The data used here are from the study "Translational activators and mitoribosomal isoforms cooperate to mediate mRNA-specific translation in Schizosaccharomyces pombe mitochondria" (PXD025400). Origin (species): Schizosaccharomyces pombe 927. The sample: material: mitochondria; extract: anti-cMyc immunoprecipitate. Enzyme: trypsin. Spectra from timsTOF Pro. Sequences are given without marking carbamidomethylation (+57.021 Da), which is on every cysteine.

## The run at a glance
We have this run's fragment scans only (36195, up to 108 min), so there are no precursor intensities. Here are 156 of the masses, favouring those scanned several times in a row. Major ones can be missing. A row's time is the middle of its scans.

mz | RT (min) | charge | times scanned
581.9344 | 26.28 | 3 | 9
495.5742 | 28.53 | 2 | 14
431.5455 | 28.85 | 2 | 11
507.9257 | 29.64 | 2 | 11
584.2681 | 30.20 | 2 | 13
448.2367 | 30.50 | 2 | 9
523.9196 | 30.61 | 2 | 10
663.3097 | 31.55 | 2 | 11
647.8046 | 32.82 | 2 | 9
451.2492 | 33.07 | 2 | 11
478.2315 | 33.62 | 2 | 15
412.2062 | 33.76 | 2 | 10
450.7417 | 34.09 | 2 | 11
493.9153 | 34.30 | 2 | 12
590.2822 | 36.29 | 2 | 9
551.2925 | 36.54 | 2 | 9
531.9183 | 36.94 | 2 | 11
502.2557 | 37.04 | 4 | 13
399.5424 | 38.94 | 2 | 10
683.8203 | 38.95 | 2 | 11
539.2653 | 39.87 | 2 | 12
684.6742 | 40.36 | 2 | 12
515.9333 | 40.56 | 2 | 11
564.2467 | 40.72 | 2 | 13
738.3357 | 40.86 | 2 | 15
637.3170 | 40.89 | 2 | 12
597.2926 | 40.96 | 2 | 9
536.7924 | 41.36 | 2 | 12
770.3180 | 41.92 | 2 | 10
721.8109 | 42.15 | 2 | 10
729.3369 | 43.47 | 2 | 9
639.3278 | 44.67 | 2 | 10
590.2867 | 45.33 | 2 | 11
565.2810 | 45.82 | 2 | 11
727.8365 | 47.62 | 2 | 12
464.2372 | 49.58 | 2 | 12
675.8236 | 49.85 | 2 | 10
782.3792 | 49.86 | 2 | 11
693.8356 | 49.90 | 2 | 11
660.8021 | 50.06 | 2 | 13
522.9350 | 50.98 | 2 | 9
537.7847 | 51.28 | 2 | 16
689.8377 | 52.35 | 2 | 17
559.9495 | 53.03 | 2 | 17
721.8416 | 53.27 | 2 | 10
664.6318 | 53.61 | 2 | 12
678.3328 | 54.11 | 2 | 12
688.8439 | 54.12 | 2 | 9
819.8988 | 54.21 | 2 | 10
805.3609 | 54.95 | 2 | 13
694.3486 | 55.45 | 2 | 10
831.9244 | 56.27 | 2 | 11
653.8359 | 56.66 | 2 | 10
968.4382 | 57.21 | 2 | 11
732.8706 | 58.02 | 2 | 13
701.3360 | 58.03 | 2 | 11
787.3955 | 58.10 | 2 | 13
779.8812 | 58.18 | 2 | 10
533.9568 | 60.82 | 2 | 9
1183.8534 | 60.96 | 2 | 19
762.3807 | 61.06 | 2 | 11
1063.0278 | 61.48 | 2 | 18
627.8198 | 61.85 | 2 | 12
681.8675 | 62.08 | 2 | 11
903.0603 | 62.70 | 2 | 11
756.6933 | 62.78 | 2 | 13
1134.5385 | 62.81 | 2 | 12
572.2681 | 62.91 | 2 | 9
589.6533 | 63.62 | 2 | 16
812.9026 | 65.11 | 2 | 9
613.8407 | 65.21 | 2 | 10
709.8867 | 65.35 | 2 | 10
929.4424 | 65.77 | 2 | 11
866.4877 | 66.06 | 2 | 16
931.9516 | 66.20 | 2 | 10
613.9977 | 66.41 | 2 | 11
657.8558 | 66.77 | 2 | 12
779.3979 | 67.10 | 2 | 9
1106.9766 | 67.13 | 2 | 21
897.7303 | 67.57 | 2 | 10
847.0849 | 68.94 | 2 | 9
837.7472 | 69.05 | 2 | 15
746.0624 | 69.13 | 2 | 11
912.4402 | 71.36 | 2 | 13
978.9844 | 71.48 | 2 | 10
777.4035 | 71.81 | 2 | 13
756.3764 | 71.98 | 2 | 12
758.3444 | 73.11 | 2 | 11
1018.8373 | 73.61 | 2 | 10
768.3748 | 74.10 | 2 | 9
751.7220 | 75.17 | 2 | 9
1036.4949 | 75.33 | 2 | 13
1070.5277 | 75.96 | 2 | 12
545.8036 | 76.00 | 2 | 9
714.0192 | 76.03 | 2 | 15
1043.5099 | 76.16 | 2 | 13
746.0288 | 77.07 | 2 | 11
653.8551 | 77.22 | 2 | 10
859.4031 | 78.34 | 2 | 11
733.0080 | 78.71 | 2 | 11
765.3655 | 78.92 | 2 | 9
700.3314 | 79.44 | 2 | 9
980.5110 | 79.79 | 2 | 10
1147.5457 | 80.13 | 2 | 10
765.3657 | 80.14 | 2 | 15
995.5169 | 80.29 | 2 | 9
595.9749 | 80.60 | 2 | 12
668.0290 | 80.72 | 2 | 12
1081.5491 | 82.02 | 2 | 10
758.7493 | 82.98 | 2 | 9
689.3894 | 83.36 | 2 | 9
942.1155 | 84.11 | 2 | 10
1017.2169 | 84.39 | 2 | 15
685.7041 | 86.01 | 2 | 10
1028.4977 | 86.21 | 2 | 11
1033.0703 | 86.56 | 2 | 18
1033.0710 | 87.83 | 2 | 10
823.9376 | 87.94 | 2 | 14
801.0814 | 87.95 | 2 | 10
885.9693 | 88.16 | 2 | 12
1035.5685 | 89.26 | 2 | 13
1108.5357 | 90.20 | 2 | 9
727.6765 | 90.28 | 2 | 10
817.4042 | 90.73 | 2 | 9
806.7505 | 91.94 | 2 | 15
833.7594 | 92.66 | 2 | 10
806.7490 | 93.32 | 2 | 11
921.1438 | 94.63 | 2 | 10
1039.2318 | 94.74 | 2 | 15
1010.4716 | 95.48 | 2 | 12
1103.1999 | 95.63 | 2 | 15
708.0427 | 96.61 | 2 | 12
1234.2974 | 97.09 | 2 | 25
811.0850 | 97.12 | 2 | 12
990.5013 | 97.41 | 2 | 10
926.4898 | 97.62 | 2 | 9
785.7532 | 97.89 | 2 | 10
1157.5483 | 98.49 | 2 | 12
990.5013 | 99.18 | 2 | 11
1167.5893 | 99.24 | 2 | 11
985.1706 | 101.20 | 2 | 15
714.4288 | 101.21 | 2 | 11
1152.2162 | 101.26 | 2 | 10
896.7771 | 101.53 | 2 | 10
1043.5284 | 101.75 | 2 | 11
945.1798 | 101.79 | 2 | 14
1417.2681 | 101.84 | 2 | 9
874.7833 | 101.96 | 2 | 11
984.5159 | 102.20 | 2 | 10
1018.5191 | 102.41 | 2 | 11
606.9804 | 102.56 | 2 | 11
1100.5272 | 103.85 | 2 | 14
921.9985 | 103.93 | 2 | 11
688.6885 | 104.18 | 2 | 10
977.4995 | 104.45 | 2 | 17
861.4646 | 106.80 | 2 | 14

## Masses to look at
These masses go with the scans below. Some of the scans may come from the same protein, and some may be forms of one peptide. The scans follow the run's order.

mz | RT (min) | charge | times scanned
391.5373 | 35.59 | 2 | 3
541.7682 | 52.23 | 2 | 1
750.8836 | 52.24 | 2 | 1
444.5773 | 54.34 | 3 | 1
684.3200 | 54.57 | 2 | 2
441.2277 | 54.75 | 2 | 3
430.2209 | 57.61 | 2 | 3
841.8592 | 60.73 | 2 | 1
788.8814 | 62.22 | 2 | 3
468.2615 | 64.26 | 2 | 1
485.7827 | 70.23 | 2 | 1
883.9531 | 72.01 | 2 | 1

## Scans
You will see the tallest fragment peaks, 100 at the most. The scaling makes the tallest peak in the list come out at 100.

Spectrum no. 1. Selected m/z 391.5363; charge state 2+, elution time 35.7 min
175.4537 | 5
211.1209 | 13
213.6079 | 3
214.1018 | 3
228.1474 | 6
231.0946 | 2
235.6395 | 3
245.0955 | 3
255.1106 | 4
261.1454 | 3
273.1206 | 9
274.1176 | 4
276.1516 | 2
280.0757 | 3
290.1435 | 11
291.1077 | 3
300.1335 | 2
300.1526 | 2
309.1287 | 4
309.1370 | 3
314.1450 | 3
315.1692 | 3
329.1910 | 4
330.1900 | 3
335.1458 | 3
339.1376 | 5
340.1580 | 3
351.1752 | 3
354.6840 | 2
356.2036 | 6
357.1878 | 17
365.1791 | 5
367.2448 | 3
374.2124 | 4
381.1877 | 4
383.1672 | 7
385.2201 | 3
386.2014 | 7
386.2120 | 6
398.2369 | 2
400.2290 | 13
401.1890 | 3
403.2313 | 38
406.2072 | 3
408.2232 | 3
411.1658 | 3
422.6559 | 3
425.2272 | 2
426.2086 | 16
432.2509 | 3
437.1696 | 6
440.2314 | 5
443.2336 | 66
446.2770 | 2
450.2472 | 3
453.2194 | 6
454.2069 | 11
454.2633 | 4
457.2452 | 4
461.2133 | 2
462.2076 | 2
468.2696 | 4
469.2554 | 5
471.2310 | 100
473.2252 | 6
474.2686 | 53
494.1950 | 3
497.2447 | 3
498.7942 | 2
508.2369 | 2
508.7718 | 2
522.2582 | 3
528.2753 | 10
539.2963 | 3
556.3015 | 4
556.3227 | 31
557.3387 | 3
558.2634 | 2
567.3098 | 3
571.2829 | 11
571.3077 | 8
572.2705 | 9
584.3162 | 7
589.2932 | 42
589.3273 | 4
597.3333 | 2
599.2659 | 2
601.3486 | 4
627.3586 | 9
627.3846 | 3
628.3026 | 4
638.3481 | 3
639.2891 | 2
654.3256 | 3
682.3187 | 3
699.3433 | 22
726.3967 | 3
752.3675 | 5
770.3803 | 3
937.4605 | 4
Best match: no peptide assigned

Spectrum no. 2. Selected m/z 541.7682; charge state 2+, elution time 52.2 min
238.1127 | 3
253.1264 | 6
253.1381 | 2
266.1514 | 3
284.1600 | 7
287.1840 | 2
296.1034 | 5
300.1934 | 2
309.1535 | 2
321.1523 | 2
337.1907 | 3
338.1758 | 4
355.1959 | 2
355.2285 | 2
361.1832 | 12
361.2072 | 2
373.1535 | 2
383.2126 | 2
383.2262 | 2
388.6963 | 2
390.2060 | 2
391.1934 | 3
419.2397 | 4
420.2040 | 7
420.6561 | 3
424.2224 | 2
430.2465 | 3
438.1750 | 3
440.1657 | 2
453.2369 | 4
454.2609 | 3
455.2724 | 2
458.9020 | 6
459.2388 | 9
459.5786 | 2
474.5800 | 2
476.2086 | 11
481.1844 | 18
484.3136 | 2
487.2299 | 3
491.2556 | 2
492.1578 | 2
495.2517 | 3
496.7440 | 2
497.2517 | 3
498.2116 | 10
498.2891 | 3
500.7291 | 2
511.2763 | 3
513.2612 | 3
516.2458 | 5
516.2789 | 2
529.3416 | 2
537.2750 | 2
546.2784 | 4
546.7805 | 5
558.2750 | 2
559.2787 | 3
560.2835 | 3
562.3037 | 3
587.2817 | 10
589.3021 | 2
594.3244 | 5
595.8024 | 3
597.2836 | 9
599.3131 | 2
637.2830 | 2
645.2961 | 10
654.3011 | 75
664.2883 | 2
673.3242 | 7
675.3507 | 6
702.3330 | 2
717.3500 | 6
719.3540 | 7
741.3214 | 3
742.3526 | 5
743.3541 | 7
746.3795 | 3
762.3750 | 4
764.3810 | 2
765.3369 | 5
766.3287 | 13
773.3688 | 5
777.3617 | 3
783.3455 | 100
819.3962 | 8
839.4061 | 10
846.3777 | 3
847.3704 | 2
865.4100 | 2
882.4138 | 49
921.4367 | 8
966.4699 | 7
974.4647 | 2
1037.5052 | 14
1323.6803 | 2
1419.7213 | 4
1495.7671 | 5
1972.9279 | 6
Best match: SLVEGVCYR
Confidence: very high
From: Oxysterol-binding protein-like protein 1 (obp1, O94512)
Peaks accounted for:
  338.1758 y2
  498.2116 y3
  597.2836 y4
  654.3011 y5
  783.3455 y6
  882.4138 y7
  300.1934 b3
  321.1523 y2-17
  481.1844 y3-17
  637.2830 y5-17
  765.3369 y6-18
  766.3287 y6-17

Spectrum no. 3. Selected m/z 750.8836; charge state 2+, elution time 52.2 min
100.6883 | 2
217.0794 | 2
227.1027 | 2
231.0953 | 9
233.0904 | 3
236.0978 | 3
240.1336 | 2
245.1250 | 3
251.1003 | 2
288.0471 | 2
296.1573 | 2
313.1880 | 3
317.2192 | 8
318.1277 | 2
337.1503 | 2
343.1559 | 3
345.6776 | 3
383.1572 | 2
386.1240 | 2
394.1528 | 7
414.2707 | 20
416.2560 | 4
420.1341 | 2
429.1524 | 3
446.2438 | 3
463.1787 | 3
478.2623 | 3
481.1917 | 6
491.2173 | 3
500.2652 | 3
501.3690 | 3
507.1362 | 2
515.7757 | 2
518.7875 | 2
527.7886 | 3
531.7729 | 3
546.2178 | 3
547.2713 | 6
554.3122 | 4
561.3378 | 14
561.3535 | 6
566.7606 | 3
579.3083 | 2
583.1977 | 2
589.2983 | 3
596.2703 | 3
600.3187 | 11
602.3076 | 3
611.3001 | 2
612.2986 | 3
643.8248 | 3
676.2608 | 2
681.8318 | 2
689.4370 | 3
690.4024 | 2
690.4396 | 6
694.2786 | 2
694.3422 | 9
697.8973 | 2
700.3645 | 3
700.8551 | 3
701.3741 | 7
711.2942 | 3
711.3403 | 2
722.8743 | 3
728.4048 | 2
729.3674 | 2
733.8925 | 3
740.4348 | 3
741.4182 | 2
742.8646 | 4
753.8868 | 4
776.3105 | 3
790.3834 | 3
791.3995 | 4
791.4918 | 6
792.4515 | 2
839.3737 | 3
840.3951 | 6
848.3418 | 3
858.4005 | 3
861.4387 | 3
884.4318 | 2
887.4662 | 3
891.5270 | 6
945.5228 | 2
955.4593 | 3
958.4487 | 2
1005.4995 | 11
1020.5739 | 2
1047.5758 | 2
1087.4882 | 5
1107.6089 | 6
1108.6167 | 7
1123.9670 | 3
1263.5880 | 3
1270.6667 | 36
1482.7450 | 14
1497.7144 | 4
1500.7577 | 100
Best match: TEYSETTKFPLGK
Confidence: very high
From: Oxysterol-binding protein-like protein 1 (obp1, O94512)
Peaks accounted for:
  317.2192 y3
  414.2707 y4
  561.3378 y5
  689.4370 y6
  891.5270 y8
  1020.5739 y9
  1107.6089 y10
  554.3122 y10^2
  1270.6667 y11
  700.3645 y12^2
  231.0953 b2
  481.1917 b4
  711.2942 b6
  1087.4882 b9
  463.1787 b4-18
  1500.7577 precursor
  318.1277 internal SET
  478.2623 internal TTKF
  1108.6167 y10 13C

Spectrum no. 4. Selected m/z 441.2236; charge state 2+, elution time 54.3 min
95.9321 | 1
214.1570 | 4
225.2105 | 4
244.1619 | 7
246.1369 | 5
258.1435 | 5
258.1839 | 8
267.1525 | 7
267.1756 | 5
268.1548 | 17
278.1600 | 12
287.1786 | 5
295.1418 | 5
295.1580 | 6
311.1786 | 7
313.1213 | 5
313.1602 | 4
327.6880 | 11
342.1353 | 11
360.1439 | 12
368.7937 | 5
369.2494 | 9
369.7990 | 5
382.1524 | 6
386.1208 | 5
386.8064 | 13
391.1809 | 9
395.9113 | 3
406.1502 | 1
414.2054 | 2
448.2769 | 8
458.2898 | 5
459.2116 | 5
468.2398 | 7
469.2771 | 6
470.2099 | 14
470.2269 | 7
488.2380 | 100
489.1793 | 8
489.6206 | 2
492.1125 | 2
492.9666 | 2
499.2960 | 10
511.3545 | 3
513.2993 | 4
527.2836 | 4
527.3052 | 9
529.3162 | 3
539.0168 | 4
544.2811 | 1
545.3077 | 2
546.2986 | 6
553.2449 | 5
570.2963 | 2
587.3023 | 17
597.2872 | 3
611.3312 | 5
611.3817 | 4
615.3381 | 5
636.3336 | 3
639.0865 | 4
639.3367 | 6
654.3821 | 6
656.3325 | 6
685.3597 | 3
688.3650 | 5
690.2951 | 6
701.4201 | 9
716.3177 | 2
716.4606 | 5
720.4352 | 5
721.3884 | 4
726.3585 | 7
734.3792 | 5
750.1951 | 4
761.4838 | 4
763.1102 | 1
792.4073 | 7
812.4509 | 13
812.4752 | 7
Best match: FFVPDEK
Confidence: very high
From: Oxysterol-binding protein-like protein 1 (obp1, O94512)
Peaks accounted for:
  391.1809 y3
  488.2380 y4
  587.3023 y5
  734.3792 y6
  295.1418 b2
  258.1435 y2-18
  470.2269 y4-18
  267.1525 a2

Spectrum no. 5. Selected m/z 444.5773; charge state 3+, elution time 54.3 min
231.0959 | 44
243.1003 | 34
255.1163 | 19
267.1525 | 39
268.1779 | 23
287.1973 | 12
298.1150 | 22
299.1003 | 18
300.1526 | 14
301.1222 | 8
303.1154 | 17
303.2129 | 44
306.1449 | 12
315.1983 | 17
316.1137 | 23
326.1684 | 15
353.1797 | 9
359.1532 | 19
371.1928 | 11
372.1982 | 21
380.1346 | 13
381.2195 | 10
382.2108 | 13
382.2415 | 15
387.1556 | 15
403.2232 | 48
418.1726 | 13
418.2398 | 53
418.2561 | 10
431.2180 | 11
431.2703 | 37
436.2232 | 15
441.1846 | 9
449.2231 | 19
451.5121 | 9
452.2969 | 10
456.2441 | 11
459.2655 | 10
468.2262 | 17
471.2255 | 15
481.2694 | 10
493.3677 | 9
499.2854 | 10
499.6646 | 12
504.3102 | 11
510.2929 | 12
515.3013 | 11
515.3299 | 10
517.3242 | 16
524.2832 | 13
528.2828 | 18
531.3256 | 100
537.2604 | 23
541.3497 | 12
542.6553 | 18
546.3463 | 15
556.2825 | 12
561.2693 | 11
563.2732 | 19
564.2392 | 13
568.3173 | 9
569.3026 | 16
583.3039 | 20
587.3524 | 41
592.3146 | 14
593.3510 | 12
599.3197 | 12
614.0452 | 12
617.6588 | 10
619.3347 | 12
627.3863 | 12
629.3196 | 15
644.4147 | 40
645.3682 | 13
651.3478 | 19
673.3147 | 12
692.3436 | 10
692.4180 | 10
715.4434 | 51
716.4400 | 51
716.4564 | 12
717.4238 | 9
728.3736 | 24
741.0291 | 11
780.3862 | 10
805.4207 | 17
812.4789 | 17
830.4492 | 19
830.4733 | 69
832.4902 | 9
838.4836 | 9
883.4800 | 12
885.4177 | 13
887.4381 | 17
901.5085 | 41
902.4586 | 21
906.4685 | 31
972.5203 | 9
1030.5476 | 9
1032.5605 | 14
Best match: LSTEADALLDRK
Confidence: very high
From: Uncharacterized protein C922.04 (SPAC922.04, Q9URX2)
Peaks accounted for:
  303.2129 y2
  418.2398 y3
  531.3256 y4
  644.4147 y5
  715.4434 y6
  830.4733 y7
  901.5085 y8
  1030.5476 y9
  431.2180 b4
  627.3863 y5-17
  300.1526 internal DAL
  316.1137 internal EAD
  371.1928 internal ADAL

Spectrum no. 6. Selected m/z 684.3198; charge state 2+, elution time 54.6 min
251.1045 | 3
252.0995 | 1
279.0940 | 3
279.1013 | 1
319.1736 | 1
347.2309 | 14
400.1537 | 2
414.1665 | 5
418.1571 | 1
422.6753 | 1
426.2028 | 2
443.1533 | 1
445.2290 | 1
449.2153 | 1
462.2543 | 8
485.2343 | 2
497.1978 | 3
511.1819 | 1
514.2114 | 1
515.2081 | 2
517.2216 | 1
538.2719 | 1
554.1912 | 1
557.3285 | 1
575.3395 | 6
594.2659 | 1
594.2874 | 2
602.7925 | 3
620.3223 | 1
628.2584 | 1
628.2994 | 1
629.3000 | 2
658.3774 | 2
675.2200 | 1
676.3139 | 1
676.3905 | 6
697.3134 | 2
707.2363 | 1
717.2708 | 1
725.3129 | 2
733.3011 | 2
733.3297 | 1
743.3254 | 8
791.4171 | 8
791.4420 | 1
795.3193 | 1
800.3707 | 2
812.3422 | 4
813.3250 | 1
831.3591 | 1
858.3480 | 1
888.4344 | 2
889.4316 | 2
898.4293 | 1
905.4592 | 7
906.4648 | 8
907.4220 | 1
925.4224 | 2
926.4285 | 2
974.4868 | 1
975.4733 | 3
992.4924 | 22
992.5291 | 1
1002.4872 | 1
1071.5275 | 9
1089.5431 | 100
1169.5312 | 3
Best match: YDPSNDTIDSIK
Confidence: very high
From: Oxysterol-binding protein-like protein 1 (obp1, O94512)
Peaks accounted for:
  347.2309 y3
  462.2543 y4
  575.3395 y5
  676.3905 y6
  791.4171 y7
  905.4592 y8
  992.4924 y9
  1089.5431 y10
  602.7925 y11^2
  279.0940 b2
  445.2290 y4-17
  557.3285 y5-18
  658.3774 y6-18
  888.4344 y8-17
  974.4868 y9-18
  975.4733 y9-17
  1071.5275 y10-18
  675.2200 b6-17
  251.1045 a2
  418.1571 internal SNDT
  515.2081 internal PSNDT
  628.2994 internal PSNDTI

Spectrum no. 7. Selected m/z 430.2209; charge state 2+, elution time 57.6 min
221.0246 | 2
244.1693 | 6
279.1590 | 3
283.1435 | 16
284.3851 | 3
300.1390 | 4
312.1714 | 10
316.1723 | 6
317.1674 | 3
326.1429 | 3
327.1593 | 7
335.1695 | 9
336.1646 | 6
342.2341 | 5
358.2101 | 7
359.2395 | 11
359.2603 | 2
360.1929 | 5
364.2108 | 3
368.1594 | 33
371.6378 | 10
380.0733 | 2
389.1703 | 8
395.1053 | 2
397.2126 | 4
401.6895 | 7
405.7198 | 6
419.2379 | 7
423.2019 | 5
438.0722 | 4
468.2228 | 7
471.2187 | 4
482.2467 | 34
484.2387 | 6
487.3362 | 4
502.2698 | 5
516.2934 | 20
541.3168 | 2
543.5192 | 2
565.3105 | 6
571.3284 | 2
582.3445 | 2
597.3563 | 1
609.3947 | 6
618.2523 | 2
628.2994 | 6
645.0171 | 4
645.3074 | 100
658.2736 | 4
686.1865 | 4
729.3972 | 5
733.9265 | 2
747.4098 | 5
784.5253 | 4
Best match: TIYFGMK
Confidence: high
From: Uncharacterized protein C922.04 (SPAC922.04, Q9URX2)
Peaks accounted for:
  335.1695 y3
  482.2467 y4
  645.3074 y5
  360.1929 b3-18
  368.1594 internal YFG

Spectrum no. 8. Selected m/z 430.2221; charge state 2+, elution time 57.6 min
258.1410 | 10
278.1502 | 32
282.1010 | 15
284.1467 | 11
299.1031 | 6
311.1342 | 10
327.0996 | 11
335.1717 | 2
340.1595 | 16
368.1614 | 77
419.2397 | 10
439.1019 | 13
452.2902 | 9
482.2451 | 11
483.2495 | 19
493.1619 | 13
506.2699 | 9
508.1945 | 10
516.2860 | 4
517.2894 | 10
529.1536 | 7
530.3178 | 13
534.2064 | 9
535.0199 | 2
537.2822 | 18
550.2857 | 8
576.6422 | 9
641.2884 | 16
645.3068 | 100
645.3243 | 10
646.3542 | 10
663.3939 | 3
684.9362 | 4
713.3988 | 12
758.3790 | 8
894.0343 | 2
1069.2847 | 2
Same precursor as scan 7 and at about the same time. Shared peaks include that scan's y3, y4 and y5.
Best match: TIYFGMK
Confidence: very high
From: Uncharacterized protein C922.04 (SPAC922.04, Q9URX2)
Peaks accounted for:
  278.1502 y2
  335.1717 y3
  482.2451 y4
  645.3068 y5
  758.3790 y6

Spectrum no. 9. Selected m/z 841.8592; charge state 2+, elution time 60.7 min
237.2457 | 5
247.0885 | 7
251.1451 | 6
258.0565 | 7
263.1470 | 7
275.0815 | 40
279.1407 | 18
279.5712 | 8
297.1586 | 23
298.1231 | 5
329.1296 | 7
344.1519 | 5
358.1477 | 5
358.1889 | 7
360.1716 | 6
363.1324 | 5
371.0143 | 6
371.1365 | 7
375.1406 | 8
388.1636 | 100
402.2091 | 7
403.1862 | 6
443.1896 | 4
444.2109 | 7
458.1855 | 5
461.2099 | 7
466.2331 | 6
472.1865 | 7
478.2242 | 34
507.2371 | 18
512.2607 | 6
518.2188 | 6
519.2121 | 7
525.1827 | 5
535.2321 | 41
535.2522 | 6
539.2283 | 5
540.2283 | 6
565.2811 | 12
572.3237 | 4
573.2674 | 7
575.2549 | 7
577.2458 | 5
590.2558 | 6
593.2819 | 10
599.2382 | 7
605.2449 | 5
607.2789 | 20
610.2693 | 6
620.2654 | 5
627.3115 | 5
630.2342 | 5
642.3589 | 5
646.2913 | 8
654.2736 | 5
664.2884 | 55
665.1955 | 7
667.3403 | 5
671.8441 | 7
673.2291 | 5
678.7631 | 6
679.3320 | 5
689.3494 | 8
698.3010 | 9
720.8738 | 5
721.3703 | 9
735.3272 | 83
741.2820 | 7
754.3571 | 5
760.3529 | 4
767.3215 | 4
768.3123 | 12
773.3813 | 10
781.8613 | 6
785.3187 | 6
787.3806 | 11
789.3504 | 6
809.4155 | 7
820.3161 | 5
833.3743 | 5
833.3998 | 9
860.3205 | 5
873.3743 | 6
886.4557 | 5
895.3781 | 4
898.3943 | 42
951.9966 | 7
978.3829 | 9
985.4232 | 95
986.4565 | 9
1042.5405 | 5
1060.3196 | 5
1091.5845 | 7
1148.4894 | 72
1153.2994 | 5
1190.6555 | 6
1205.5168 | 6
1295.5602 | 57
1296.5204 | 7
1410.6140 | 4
Best match: NCIFYSYAGESESR
Confidence: very high
From: Oxysterol-binding protein-like protein 1 (obp1, O94512)
Peaks accounted for:
  478.2242 y4
  607.2789 y5
  664.2884 y6
  735.3272 y7
  898.3943 y8
  985.4232 y9
  1148.4894 y10
  1295.5602 y11
  275.0815 b2
  388.1636 b3
  535.2321 b4
  698.3010 b5
  785.3187 b6
  1205.5168 b10
  646.2913 y6-18
  258.0565 b2-17
  371.1365 b3-17
  767.3215 b6-18
  768.3123 b6-17
  247.0885 a2
  360.1716 a3
  507.2371 a4

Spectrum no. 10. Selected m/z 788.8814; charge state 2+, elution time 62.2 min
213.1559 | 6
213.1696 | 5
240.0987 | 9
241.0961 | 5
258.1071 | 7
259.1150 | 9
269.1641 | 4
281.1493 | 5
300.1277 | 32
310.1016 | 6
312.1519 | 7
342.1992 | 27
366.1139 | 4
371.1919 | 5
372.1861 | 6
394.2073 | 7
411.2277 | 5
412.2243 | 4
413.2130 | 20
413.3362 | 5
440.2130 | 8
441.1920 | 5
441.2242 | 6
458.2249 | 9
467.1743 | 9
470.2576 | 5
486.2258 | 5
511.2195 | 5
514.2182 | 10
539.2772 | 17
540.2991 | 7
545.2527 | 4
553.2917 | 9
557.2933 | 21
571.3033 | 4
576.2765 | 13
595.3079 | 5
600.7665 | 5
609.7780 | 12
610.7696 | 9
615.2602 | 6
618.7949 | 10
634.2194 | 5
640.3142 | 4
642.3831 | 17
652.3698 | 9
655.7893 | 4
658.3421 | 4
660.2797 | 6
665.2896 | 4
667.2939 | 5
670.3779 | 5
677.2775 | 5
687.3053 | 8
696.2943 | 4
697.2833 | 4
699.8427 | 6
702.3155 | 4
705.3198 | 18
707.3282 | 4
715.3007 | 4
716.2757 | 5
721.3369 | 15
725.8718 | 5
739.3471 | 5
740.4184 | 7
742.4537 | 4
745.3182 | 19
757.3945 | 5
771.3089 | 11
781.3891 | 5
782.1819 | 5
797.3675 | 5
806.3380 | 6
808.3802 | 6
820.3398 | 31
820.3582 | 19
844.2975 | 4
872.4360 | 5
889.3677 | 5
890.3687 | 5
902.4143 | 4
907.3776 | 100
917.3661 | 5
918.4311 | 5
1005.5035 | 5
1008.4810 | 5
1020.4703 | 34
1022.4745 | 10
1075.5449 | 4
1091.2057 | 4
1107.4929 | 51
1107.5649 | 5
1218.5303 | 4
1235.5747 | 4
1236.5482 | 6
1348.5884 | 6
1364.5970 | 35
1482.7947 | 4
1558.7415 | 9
Best match: VLEQSLSDEYIHGS
Confidence: very high
From: Oxysterol-binding protein-like protein 1 (obp1, O94512)
Peaks accounted for:
  300.1277 y3
  413.2130 y4
  576.2765 y5
  705.3198 y6
  820.3398 y7
  907.3776 y8
  1020.4703 y9
  1107.4929 y10
  1235.5747 y11
  1364.5970 y12
  739.3471 y13^2
  213.1559 b2
  342.1992 b3
  470.2576 b4
  557.2933 b5
  670.3779 b6
  757.3945 b7
  872.4360 b8
  687.3053 y6-18
  889.3677 y8-18
  545.2527 y10-18^2
  1218.5303 y11-17
  609.7780 y11-17^2
  539.2772 b5-18
  652.3698 b6-18
  642.3831 a6
  240.0987 internal EQ-18
  258.1071 internal EQ
  371.1919 internal LEQ
  458.2249 internal LEQS
  890.3687 y8-18 13C

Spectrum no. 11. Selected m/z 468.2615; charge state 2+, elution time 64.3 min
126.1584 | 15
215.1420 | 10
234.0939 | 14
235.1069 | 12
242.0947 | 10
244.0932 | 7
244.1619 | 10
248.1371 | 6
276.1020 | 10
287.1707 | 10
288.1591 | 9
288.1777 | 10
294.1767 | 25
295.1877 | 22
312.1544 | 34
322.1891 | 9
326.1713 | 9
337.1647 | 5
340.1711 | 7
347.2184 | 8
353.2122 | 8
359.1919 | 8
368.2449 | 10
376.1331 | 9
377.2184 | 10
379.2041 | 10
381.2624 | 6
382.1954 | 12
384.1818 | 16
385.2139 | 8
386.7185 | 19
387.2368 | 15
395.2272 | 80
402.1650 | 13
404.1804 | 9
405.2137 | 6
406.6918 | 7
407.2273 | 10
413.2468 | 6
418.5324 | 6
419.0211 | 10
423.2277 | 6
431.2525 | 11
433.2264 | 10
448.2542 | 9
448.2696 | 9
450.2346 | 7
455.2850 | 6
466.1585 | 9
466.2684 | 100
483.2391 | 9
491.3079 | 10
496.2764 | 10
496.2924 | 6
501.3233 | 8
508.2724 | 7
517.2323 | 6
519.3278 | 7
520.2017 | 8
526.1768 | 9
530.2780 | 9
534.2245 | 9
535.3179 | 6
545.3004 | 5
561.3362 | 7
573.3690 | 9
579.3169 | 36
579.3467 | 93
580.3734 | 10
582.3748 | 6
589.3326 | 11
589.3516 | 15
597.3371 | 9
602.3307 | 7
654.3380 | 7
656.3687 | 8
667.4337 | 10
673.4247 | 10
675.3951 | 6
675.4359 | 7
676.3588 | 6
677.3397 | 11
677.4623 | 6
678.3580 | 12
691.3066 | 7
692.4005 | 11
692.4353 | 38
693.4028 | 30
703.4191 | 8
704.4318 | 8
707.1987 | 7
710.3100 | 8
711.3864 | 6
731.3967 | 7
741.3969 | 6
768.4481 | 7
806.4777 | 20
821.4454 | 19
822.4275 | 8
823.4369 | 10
Best match: ENILATFK
Confidence: very high
From: Oxysterol-binding protein-like protein 1 (obp1, O94512)
Peaks accounted for:
  294.1767 y2
  395.2272 y3
  466.2684 y4
  579.3467 y5
  692.4353 y6
  806.4777 y7
  244.0932 b2
  377.2184 y3-18
  448.2542 y4-18
  561.3362 y5-18
  675.3951 y6-17

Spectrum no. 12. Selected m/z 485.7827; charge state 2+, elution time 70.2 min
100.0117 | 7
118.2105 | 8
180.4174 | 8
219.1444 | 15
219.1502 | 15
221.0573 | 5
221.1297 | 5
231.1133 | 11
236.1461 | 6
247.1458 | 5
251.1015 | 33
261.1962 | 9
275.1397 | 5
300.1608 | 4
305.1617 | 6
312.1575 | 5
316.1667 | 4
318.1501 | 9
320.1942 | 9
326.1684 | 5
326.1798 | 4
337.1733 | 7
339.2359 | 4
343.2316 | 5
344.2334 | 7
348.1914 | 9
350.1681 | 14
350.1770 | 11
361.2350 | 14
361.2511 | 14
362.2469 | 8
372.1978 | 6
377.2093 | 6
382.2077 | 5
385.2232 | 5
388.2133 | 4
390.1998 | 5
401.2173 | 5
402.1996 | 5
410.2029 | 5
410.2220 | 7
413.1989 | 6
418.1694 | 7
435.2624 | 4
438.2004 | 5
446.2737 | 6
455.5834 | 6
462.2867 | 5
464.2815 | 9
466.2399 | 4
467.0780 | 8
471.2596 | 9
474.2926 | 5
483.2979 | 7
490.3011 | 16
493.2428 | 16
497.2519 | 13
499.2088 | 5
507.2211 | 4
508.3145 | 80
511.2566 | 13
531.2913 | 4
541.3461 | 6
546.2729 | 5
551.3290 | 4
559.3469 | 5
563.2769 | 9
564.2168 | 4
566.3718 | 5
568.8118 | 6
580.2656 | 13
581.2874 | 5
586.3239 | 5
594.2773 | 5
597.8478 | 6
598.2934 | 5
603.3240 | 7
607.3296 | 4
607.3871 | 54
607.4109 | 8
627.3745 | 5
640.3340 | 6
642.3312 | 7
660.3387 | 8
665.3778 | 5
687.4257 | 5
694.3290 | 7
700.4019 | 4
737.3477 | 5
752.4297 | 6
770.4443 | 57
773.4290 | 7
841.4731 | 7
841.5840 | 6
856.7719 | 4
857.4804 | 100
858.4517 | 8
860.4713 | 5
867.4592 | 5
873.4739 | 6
Best match: LSYVFTIK
Confidence: very high
From: Uncharacterized mitochondrial carrier C12B10.09 (SPAC12B10.09, Q10442)
Peaks accounted for:
  361.2511 y3
  508.3145 y4
  607.3871 y5
  770.4443 y6
  857.4804 y7
  343.2316 y3-18
  490.3011 y4-18
  752.4297 y6-18
  377.2093 y6-17^2
  348.1914 internal VFT
  511.2566 internal YVFT

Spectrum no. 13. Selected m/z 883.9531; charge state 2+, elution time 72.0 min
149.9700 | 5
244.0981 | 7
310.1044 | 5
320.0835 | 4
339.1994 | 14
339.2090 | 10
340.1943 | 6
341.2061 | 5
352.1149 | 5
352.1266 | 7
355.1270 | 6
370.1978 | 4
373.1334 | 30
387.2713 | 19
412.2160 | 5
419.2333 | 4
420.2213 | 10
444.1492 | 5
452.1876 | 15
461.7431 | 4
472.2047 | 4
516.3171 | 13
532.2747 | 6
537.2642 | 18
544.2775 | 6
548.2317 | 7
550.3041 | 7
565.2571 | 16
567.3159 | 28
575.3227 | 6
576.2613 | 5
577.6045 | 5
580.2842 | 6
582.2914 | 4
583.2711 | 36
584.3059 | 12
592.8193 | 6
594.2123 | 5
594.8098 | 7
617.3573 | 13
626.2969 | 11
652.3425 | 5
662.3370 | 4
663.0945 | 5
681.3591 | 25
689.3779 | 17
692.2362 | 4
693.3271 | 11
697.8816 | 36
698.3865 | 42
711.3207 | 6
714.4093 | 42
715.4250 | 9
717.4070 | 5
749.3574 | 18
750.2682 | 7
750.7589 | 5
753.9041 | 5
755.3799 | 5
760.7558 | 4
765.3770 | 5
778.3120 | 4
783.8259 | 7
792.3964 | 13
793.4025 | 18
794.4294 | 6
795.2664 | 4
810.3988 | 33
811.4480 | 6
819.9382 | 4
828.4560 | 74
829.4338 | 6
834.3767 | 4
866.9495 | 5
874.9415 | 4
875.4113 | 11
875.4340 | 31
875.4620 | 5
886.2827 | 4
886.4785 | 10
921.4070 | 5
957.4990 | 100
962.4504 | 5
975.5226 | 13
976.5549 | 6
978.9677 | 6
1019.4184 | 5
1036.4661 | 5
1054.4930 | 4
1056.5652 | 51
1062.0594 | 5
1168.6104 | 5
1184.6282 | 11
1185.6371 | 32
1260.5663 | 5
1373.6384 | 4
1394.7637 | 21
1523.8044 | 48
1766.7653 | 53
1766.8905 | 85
Best match: ENEPIQVENPTELVR
Confidence: very high
From: Oxysterol-binding protein-like protein 1 (obp1, O94512)
Peaks accounted for:
  387.2713 y3
  516.3171 y4
  617.3573 y5
  714.4093 y6
  828.4560 y7
  957.4990 y8
  1056.5652 y9
  1184.6282 y10
  592.8193 y10^2
  1394.7637 y12
  697.8816 y12^2
  1523.8044 y13
  373.1334 b3
  583.2711 b5
  711.3207 b6
  810.3988 b7
  584.3059 y10-17^2
  689.3779 y12-17^2
  355.1270 b3-18
  565.2571 b5-18
  693.3271 b6-18
  792.3964 b7-18
  1036.4661 b9-17
  874.9415 precursor-18^2
  875.4340 precursor-17^2
  1766.8905 precursor
  339.1994 internal PIQ
  567.3159 internal PIQVE
  681.3591 internal PIQVEN
  698.3865 y12^2 13C

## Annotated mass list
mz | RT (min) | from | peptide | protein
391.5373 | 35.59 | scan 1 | unknown | -
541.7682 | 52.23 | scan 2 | SLVEGVCYR | obp1
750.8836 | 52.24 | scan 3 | TEYSETTKFPLGK | obp1
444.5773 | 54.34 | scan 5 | LSTEADALLDRK | SPAC922.04
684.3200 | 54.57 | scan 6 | YDPSNDTIDSIK | obp1
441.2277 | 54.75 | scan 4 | FFVPDEK | obp1
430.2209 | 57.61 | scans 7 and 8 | TIYFGMK | SPAC922.04
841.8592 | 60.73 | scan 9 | NCIFYSYAGESESR | obp1
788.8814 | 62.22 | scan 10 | VLEQSLSDEYIHGS | obp1
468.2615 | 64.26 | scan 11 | ENILATFK | obp1
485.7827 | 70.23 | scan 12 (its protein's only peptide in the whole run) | LSYVFTIK | SPAC12B10.09 (rests on one peptide)
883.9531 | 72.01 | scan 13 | ENEPIQVENPTELVR | obp1

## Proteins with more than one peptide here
- Scans 2, 3, 4, 6, 9, 10, 11 and 13: 8 peptides of Oxysterol-binding protein-like protein 1 (obp1, O94512). These scans cover residues 11-25, 159-171, 360-380, 385-392, 397-410, 484-490 and 503-516 of its 516 residues.
- Scans 5, 7 and 8: 2 peptides of Uncharacterized protein C922.04 (SPAC922.04, Q9URX2). These scans cover residues 21-39 of its 117 residues.